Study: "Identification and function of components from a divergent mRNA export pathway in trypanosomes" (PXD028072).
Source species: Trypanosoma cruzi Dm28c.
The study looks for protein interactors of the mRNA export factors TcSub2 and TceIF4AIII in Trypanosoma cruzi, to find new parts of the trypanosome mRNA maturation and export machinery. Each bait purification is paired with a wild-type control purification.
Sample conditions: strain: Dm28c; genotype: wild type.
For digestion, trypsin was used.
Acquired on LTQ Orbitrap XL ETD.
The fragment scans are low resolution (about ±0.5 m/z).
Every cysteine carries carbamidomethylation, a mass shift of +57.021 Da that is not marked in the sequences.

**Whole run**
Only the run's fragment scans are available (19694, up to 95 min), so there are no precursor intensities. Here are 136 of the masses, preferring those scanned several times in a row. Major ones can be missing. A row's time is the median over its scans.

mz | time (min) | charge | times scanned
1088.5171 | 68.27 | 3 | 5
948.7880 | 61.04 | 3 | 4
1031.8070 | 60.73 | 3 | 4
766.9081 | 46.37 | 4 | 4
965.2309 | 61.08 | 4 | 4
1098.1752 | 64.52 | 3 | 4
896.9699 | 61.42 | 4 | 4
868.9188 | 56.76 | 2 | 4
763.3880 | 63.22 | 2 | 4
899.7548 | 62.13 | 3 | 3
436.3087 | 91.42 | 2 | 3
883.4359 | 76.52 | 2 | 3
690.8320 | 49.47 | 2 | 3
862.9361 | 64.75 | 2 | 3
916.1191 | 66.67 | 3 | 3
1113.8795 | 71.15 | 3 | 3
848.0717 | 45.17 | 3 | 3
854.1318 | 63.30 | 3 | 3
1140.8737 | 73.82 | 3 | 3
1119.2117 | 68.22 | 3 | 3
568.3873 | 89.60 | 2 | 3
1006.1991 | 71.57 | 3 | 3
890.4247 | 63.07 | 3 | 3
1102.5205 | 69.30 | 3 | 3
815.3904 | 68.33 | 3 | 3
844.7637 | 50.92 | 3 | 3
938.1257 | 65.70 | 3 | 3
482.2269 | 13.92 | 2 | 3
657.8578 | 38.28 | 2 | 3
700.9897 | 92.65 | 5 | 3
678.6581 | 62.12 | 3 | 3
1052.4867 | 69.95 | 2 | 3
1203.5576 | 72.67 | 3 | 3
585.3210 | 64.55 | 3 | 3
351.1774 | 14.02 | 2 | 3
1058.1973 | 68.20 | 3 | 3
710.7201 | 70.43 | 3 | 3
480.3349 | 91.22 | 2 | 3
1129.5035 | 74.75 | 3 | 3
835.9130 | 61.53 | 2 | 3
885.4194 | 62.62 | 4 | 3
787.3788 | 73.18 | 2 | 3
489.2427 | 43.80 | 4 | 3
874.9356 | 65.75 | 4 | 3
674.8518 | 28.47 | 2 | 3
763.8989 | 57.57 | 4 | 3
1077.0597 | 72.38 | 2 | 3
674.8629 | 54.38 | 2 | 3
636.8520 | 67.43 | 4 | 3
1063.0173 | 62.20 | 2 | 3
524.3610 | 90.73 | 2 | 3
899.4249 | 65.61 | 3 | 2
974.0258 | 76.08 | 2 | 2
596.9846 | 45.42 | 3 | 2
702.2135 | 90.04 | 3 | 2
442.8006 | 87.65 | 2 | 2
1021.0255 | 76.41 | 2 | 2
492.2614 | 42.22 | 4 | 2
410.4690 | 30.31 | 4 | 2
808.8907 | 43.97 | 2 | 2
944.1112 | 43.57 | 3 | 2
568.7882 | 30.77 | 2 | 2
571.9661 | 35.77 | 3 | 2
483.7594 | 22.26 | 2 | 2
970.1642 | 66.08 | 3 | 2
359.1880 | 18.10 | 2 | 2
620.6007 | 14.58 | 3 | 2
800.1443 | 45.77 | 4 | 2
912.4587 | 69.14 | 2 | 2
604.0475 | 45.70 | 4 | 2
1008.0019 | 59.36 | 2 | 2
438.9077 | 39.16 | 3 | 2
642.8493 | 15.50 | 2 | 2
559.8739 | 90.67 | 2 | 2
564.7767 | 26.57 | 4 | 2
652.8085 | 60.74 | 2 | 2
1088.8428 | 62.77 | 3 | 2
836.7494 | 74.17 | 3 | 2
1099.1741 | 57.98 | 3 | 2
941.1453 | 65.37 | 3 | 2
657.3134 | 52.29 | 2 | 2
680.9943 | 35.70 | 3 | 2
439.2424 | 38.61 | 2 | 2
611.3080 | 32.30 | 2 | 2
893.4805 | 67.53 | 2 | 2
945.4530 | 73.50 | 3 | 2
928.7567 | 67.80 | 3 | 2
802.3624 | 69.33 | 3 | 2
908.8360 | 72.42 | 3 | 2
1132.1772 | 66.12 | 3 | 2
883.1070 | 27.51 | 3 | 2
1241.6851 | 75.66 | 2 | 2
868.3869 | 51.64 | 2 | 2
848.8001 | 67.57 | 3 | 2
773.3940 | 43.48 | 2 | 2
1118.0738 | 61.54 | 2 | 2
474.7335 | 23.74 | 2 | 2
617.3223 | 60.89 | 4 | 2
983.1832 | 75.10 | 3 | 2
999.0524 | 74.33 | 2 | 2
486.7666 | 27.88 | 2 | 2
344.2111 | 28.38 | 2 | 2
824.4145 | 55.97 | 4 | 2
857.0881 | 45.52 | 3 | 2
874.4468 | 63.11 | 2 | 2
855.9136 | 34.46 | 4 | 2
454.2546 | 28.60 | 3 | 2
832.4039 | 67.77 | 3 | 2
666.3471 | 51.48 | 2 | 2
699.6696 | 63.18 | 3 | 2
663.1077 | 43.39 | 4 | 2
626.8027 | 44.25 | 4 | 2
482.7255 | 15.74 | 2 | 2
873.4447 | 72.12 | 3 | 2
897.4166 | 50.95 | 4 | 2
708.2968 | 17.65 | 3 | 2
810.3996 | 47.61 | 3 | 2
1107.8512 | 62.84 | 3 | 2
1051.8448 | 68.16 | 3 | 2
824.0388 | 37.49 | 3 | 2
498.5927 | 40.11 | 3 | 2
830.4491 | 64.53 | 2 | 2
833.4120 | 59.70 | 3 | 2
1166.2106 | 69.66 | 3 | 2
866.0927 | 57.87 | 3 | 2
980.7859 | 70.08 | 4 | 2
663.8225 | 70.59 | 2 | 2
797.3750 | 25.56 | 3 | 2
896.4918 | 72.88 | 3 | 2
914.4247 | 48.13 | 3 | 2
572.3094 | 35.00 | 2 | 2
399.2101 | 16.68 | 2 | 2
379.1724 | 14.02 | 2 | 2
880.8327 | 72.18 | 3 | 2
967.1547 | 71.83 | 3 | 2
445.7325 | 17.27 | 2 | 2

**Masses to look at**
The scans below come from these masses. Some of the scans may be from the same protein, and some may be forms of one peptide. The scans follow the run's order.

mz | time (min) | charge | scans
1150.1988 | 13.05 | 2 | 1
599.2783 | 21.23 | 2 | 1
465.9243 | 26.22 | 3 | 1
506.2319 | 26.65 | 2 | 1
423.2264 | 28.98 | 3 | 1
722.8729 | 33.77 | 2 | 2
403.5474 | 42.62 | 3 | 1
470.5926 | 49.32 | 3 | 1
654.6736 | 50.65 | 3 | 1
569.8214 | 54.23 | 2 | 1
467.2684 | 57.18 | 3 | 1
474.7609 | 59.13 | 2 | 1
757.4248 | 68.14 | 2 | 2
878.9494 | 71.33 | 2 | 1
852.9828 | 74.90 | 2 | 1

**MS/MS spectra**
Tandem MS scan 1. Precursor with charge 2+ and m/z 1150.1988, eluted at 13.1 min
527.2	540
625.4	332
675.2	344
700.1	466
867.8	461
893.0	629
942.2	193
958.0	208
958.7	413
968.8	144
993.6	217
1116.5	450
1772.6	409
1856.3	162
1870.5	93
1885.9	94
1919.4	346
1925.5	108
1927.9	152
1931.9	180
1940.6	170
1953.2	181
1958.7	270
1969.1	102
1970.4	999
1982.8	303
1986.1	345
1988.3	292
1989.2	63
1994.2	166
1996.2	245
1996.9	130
Peaks accounted for: no assignments
Top candidate: not identified

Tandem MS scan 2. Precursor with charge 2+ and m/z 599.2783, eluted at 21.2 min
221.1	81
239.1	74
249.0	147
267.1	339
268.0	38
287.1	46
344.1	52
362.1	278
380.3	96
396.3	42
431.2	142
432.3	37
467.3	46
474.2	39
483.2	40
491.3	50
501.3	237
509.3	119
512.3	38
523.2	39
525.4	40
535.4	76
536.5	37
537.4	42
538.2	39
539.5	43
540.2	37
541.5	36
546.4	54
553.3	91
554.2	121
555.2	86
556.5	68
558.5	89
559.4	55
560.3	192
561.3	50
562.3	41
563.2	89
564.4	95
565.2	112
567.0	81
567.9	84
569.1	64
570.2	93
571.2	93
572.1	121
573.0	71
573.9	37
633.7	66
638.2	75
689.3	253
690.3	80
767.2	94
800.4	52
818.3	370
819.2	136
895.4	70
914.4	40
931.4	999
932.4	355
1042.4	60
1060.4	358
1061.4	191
Peaks accounted for: 431.2: y3, 560.3: y4, 689.3: y5, 818.3: y6, 931.4: y7, 1060.4: y8, 267.1: b2, 380.3: b3, 509.3: b4, 638.2: b5, 767.2: b6, 895.4: b7, 800.4: y6-H2O, 914.4: y7-NH3, 1042.4: y8-H2O, 249.0: b2-H2O, 362.1: b3-H2O, 239.1: a2, 432.3: y3 13C, 561.3: y4 13C, 690.3: y5 13C, 819.2: y6 13C, 932.4: y7 13C, 1061.4: y8 13C
Top candidate: HELEEEQQR
Confidence: 0.99
Source protein: Uncharacterized protein (ECC02_000227, A0A7J6YK94)

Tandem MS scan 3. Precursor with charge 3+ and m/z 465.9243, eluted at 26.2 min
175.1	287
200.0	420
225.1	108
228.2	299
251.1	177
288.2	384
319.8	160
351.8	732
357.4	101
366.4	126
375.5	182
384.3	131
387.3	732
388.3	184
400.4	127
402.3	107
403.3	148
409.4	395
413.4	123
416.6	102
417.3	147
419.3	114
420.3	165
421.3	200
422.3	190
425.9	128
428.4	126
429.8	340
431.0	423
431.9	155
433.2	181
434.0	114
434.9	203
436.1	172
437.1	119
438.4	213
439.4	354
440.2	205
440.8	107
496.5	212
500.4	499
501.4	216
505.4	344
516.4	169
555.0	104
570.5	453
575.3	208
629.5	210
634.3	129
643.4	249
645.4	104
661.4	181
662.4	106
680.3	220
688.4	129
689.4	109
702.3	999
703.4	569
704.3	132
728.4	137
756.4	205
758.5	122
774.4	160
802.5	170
Peaks accounted for: 175.1: y1, 288.2: y2, 387.3: y3, 500.4: y4, 629.5: y5, 758.5: y6, 570.5: y9^2, 634.3: y10^2, 319.8: b5^2, 384.3: b6^2, 505.4: b8^2, 555.0: b9^2, 388.3: y3 13C, 501.4: y4 13C
Top candidate: KKHEDEEIVIR
Confidence: 0.99
Source protein: Uncharacterized protein (ECC02_000227, A0A7J6YK94)

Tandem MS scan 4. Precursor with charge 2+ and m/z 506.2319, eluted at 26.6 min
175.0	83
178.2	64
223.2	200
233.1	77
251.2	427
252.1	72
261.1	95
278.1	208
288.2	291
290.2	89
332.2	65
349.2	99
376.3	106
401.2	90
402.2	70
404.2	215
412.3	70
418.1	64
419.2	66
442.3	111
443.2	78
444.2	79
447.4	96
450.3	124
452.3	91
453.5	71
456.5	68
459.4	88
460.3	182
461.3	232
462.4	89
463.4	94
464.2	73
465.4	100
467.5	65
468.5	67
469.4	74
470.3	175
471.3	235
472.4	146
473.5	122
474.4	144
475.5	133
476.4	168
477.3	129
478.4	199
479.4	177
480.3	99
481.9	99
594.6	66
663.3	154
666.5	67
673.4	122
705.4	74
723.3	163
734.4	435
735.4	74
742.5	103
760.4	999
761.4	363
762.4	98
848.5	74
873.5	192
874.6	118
Peaks accounted for: 404.2: y4, 663.3: y6, 734.4: y7, 278.1: b2, 349.2: b3, 261.1: b2-NH3, 735.4: y7 13C
Top candidate: YNACVGEAK
Confidence: 0.90
Source protein: Mevalonate kinase (TCDM_05528, V5BIH8)

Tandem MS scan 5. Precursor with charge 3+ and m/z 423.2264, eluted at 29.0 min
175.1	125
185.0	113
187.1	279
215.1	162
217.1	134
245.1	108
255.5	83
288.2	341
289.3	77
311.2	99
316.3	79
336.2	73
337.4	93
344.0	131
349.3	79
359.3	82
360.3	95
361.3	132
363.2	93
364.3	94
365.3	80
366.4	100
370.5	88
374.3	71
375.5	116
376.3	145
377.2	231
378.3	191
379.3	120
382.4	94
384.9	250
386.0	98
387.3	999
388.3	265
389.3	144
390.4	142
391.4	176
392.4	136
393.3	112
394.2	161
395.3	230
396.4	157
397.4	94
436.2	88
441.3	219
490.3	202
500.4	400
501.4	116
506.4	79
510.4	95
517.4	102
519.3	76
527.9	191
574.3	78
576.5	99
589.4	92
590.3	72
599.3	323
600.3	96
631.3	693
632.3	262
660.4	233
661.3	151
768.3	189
Against scan 3, the neutral mass is about 128.09 Da lighter. The peaks in common include scan 3's y1, y2, y3 and y4. Moved by the same mass, divided by the ion's charge: scan 3's b8^2 to 441.3 (b7^2 here).
Peaks accounted for: 175.1: y1, 288.2: y2, 387.3: y3, 500.4: y4, 395.3: b3, 768.3: b6, 384.9: b6^2, 441.3: b7^2, 377.2: b3-H2O, 388.3: y3 13C, 501.4: y4 13C
Top candidate: KHEDEEIVIR
Confidence: 0.99
Source protein: Uncharacterized protein (ECC02_000227, A0A7J6YK94)

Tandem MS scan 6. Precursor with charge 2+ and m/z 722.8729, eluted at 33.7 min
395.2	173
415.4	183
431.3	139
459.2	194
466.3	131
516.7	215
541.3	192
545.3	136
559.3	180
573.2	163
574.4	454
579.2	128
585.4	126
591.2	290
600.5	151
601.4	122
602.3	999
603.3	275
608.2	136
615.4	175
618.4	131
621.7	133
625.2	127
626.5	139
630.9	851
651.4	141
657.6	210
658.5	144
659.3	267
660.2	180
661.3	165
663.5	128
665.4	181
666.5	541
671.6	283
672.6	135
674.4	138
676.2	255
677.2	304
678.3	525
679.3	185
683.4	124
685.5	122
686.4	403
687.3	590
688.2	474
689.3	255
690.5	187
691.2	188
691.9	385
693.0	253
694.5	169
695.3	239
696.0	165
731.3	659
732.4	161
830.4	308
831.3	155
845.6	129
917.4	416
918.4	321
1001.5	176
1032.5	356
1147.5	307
Peaks accounted for: 431.3: y3, 545.3: y4, 602.3: y5, 731.3: y6, 830.4: y7, 917.4: y8, 459.2: y8^2, 1032.5: y9, 1147.5: y10, 574.4: y10^2, 630.9: y11^2, 666.5: y12^2, 395.2: b4-H2O, 603.3: y5 13C, 732.4: y6 13C, 831.3: y7 13C
Top candidate: LALDDSVEGNQKR
Confidence: 0.99
Source protein: Uncharacterized protein (ECC02_000227, A0A7J6YK94)

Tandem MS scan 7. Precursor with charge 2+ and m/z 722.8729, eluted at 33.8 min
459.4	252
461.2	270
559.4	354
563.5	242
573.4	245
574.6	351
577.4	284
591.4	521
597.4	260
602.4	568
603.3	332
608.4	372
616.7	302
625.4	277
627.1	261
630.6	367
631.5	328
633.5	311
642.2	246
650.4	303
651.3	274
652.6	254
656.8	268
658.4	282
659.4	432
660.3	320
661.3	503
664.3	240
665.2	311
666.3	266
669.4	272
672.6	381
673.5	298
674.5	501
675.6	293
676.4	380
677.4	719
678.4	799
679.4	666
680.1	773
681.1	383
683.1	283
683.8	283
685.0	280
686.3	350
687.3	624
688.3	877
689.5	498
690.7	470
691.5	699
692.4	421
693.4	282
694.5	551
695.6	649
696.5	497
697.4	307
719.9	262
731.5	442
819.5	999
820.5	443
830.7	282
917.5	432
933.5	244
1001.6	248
The same precursor as scan 6 and at about the same time. Shared peaks include that scan's y5, y6, y7, y8 and y8^2.
Peaks accounted for: 602.4: y5, 731.5: y6, 830.7: y7, 917.5: y8, 459.4: y8^2, 597.4: b6-H2O
Top candidate: LALDDSVEGNQKR
Confidence: 0.90
Source protein: Uncharacterized protein (ECC02_000227, A0A7J6YK94)

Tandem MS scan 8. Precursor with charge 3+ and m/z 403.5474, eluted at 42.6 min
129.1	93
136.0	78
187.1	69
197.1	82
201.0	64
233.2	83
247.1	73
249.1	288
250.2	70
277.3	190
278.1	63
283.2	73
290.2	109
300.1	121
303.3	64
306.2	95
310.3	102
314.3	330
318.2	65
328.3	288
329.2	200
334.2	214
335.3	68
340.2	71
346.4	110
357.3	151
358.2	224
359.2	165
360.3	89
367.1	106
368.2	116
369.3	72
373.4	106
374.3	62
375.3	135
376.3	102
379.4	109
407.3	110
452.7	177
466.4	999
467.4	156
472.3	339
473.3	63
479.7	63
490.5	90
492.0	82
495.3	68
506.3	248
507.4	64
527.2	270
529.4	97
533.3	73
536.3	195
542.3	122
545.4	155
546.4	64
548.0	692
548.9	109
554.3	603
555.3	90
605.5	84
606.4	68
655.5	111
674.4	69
Peaks accounted for: 306.2: y2, 407.3: y3, 554.3: y4, 334.2: y5^2, 283.2: b3, 542.3: b5, 655.5: b6, 328.3: b6^2, 536.3: y4-H2O, 555.3: y4 13C
Top candidate: KPGQMLFTMR
Confidence: 0.99
Source protein: Uncharacterized protein (ECC02_000227, A0A7J6YK94)

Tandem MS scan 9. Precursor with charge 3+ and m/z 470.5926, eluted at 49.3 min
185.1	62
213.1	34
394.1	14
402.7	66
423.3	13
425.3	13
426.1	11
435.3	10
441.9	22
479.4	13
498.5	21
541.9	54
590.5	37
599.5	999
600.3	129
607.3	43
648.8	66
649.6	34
Peaks accounted for: 441.9: y7^2, 498.5: y8^2, 541.9: y9^2, 599.5: y10^2, 648.8: y11^2, 213.1: b2, 590.5: y10-H2O^2, 185.1: a2
Top candidate: LVDSLTSYLKDR
Confidence: 0.90
Source protein: Uncharacterized protein (ECC02_000227, A0A7J6YK94)

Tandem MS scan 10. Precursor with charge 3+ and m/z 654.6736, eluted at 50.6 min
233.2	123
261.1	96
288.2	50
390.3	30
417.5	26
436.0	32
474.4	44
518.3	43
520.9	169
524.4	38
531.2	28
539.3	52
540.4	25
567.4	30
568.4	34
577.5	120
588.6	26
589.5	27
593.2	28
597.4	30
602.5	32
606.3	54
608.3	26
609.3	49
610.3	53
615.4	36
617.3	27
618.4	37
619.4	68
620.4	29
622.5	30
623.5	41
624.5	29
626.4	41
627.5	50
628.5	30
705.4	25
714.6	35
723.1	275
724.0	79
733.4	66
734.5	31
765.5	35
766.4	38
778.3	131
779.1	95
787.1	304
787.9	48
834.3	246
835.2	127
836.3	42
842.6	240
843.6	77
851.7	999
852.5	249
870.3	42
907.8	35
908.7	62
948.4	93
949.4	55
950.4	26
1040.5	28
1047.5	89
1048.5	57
Peaks accounted for: 288.2: y2, 619.4: y5, 733.4: y6, 1040.5: y9, 520.9: y9^2, 577.5: y10^2, 787.1: y13^2, 851.7: y14^2, 261.1: b2, 390.3: b3, 615.4: b10^2, 842.6: y14-H2O^2, 233.2: a2, 723.1: y12^2 or b12^2, 778.3: y13-H2O^2 or y13-NH3^2, 620.4: y5 13C, 734.5: y6 13C
Top candidate: FLEQYQLGLHNTTEIR
Confidence: 0.99
Source protein: Lanosterol synthase (TCDM_01843, V5DPI3)

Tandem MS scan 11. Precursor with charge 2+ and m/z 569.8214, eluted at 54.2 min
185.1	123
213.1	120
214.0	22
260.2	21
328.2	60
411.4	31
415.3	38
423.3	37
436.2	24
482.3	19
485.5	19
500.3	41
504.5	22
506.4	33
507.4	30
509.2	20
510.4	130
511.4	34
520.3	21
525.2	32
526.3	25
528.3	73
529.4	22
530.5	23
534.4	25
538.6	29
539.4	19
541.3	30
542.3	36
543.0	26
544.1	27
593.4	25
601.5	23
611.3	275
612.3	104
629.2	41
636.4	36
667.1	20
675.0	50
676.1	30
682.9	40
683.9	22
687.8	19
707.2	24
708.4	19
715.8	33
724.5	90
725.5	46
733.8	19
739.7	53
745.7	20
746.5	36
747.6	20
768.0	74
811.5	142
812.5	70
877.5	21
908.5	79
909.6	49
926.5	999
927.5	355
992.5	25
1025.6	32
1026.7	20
Peaks accounted for: 260.2: y2, 423.3: y3, 510.4: y4, 611.3: y5, 724.5: y6, 811.5: y7, 926.5: y8, 1025.6: y9, 213.1: b2, 328.2: b3, 415.3: b4, 528.3: b5, 992.5: b9, 593.4: y5-H2O, 908.5: y8-H2O, 185.1: a2, 500.3: a5, 511.4: y4 13C, 529.4: b5 13C, 612.3: y5 13C, 725.5: y6 13C, 812.5: y7 13C, 927.5: y8 13C, 1026.7: y9 13C
Top candidate: LVDSLTSYLK
Confidence: 0.99
Source protein: Uncharacterized protein (ECC02_000227, A0A7J6YK94)

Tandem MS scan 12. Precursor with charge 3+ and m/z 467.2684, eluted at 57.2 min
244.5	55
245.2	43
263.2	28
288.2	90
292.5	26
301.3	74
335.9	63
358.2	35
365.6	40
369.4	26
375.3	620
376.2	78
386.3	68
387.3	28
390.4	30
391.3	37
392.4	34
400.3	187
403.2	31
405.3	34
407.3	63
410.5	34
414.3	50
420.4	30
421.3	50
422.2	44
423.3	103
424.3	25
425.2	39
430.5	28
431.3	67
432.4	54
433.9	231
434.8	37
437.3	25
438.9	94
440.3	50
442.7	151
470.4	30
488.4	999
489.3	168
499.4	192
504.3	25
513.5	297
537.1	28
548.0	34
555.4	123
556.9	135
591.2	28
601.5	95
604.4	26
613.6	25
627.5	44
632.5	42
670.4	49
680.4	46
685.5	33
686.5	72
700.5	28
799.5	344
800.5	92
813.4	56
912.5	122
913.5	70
Peaks accounted for: 288.2: y2, 375.3: y3, 488.4: y4, 601.5: y5, 423.3: y7^2, 555.4: b5, 670.4: b6, 799.5: b7, 400.3: b7^2, 912.5: b8, 513.5: b9^2, 470.4: y4-H2O, 499.4: y9-H2O^2, 556.9: b10^2 or y10-H2O^2, 376.2: y3 13C, 489.3: y4 13C, 800.5: b7 13C, 913.5: b8 13C
Top candidate: IRDAVDEILSLR
Confidence: 0.99
Source protein: Lanosterol synthase (TCDM_01843, V5DPI3)

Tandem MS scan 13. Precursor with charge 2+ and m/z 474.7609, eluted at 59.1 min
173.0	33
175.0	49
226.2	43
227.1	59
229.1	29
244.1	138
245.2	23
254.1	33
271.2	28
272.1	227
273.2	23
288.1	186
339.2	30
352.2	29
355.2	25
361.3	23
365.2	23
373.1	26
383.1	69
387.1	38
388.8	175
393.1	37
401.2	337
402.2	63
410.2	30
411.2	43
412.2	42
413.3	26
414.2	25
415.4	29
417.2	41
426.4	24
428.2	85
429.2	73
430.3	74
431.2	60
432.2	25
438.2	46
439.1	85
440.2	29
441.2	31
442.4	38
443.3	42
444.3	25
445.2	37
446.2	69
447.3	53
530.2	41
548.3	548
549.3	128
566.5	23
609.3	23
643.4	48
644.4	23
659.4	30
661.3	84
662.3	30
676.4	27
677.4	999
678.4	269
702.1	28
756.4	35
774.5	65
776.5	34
Peaks accounted for: 175.0: y1, 288.1: y2, 548.3: y4, 677.4: y5, 776.5: y6, 388.8: y6^2, 173.0: b2, 272.1: b3, 661.3: b6, 774.5: b7, 659.4: y5-H2O, 254.1: b3-H2O, 530.2: b5-H2O, 756.4: b7-H2O, 244.1: a3, 401.2: b4 or y3, 549.3: y4 13C, 662.3: b6 13C, 678.4: y5 13C
Top candidate: DGVEFLLR
Confidence: 0.99
Source protein: Lanosterol synthase (TCDM_01843, V5DPI3)

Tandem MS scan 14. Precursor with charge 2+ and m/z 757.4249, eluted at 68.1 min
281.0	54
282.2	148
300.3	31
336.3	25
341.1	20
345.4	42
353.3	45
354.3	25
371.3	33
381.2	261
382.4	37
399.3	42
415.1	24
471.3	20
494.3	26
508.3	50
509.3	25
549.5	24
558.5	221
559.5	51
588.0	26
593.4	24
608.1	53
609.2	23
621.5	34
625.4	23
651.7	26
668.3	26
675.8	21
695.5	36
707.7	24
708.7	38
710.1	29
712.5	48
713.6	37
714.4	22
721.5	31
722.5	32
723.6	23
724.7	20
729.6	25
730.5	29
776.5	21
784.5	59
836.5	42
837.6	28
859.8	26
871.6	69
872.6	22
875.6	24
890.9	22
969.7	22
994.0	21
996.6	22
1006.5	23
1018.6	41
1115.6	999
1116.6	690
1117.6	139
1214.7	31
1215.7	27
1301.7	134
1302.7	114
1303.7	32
Peaks accounted for: 345.4: y3, 508.3: y4, 621.5: y5, 784.5: y6, 871.6: y7, 1018.6: y8, 1115.6: y9, 558.5: y9^2, 1214.7: y10, 1301.7: y11, 300.3: b3, 399.3: b4, 730.5: b7, 1006.5: b9, 282.2: b3-H2O, 381.2: b4-H2O, 625.4: b6-H2O, 712.5: b7-H2O, 875.6: b8-H2O, 371.3: a4, 382.4: b4-H2O 13C, 872.6: y7 13C, 1116.6: y9 13C, 1215.7: y10 13C, 1302.7: y11 13C
Top candidate: VISVPFSYLYGIR
Confidence: 0.99
Source protein: Lanosterol synthase (TCDM_01843, V5DPI3)

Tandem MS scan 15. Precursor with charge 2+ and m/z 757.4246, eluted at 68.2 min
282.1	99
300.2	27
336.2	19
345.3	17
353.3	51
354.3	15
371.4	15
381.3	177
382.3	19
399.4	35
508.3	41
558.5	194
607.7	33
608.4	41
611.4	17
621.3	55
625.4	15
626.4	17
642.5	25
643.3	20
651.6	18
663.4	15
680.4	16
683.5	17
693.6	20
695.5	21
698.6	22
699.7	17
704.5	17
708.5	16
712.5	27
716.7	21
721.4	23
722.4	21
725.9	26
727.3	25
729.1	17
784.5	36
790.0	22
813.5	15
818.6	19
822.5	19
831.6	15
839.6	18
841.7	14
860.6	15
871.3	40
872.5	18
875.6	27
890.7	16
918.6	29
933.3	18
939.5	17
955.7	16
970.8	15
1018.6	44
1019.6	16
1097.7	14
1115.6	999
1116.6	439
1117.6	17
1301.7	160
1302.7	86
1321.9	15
The same precursor as scan 14 and at about the same time. The peaks in common include scan 14's y4, y5, y6, y7, y8, y9, y9^2 and y11.
Peaks accounted for: 508.3: y4, 621.3: y5, 784.5: y6, 871.3: y7, 1018.6: y8, 1115.6: y9, 558.5: y9^2, 1301.7: y11, 300.2: b3, 399.4: b4, 282.1: b3-H2O, 381.3: b4-H2O, 712.5: b7-H2O, 382.3: b4-H2O 13C, 872.5: y7 13C, 1019.6: y8 13C, 1116.6: y9 13C, 1302.7: y11 13C
Top candidate: VISVPFSYLYGIR
Confidence: 0.99
Source protein: Lanosterol synthase (TCDM_01843, V5DPI3)

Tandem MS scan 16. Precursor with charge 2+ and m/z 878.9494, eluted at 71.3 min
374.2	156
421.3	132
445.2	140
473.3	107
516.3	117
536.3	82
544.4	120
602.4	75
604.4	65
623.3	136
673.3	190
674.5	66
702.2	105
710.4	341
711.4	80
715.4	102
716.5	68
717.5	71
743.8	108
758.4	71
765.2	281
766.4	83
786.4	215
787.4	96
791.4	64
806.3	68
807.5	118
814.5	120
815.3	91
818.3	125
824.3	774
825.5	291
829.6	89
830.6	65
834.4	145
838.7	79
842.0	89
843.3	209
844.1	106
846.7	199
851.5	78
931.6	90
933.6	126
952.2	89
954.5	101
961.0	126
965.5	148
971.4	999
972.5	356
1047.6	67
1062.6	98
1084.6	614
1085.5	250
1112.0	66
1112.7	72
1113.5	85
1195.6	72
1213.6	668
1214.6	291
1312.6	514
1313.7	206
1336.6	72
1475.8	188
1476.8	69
Peaks accounted for: 421.3: y3, 536.3: y4, 623.3: y5, 710.4: y6, 824.3: y7, 971.4: y8, 1084.6: y9, 1213.6: y10, 1312.6: y11, 1475.8: y12, 445.2: b4, 544.4: b5, 673.3: b6, 786.4: b7, 933.6: b8, 1047.6: b9, 1336.6: b12, 806.3: y7-H2O, 954.5: y8-NH3, 1195.6: y10-H2O, 516.3: a5, 758.4: a7, 674.5: b6 13C, 711.4: y6 13C, 787.4: b7 13C, 825.5: y7 13C, 972.5: y8 13C, 1085.5: y9 13C, 1214.6: y10 13C, 1313.7: y11 13C, 1476.8: y12 13C
Top candidate: APLYVELFNSSDVFR
Confidence: 0.99
Source protein: Lanosterol synthase (TCDM_01843, V5DPI3)

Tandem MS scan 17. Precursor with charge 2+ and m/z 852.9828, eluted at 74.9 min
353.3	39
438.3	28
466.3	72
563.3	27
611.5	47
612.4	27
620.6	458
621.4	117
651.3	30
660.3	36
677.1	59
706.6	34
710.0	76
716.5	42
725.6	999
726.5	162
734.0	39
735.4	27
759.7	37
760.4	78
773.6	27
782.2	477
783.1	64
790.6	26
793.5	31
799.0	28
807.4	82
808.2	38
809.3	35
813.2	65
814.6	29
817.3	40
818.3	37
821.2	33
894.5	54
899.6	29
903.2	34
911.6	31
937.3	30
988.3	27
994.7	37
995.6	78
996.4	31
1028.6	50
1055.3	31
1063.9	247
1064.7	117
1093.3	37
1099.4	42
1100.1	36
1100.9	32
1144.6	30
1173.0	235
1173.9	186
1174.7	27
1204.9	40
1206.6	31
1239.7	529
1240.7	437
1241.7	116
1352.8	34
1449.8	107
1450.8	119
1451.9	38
Peaks accounted for: 660.3: y6, 807.4: y7, 894.5: y8, 995.6: y9, 1239.7: y11, 620.6: y11^2, 1352.8: y12, 677.1: y12^2, 1449.8: y13, 725.6: y13^2, 782.2: y14^2, 353.3: b4, 466.3: b5, 563.3: b6, 793.5: b8-H2O, 438.3: a5, 808.2: y7 13C, 996.4: y9 13C, 1240.7: y11 13C, 1450.8: y13 13C
Top candidate: AALPLPFTSFSLVDVK
Confidence: 0.99
Source protein: Mannosyltransferase (TCDM_05863, V5BHW1)

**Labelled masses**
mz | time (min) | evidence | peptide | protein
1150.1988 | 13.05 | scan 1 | unassigned | -
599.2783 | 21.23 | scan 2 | HELEEEQQR | Uncharacterized protein (A0A7J6YK94)
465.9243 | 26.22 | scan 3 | KKHEDEEIVIR | Uncharacterized protein (A0A7J6YK94)
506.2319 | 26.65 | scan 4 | YNACVGEAK | Mevalonate kinase (V5BIH8)
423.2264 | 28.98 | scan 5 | KHEDEEIVIR | Uncharacterized protein (A0A7J6YK94)
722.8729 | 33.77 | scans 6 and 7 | LALDDSVEGNQKR | Uncharacterized protein (A0A7J6YK94)
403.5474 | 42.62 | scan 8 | KPGQMLFTMR | Uncharacterized protein (A0A7J6YK94)
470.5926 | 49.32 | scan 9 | LVDSLTSYLKDR | Uncharacterized protein (A0A7J6YK94)
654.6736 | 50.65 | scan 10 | FLEQYQLGLHNTTEIR | Lanosterol synthase (V5DPI3)
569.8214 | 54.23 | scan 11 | LVDSLTSYLK | Uncharacterized protein (A0A7J6YK94)
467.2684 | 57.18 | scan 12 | IRDAVDEILSLR | Lanosterol synthase (V5DPI3)
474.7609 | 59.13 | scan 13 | DGVEFLLR | Lanosterol synthase (V5DPI3)
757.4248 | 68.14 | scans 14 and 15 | VISVPFSYLYGIR | Lanosterol synthase (V5DPI3)
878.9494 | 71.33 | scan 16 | APLYVELFNSSDVFR | Lanosterol synthase (V5DPI3)
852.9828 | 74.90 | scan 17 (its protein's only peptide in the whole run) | AALPLPFTSFSLVDVK | Mannosyltransferase (V5BHW1) (rests on one peptide)

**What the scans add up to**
- Scans 2, 3, 5, 6, 7, 8, 9 and 11: 7 peptides of Uncharacterized protein (ECC02_000227, A0A7J6YK94). These scans cover residues 55-63, 81-101, 152-164 and 180-191 of its 225 residues.
- Scans 10, 12, 13, 14, 15 and 16: 5 peptides of Lanosterol synthase (TCDM_01843, V5DPI3). These scans cover residues 190-205, 216-223, 394-406, 634-645 and 659-673 of its 902 residues.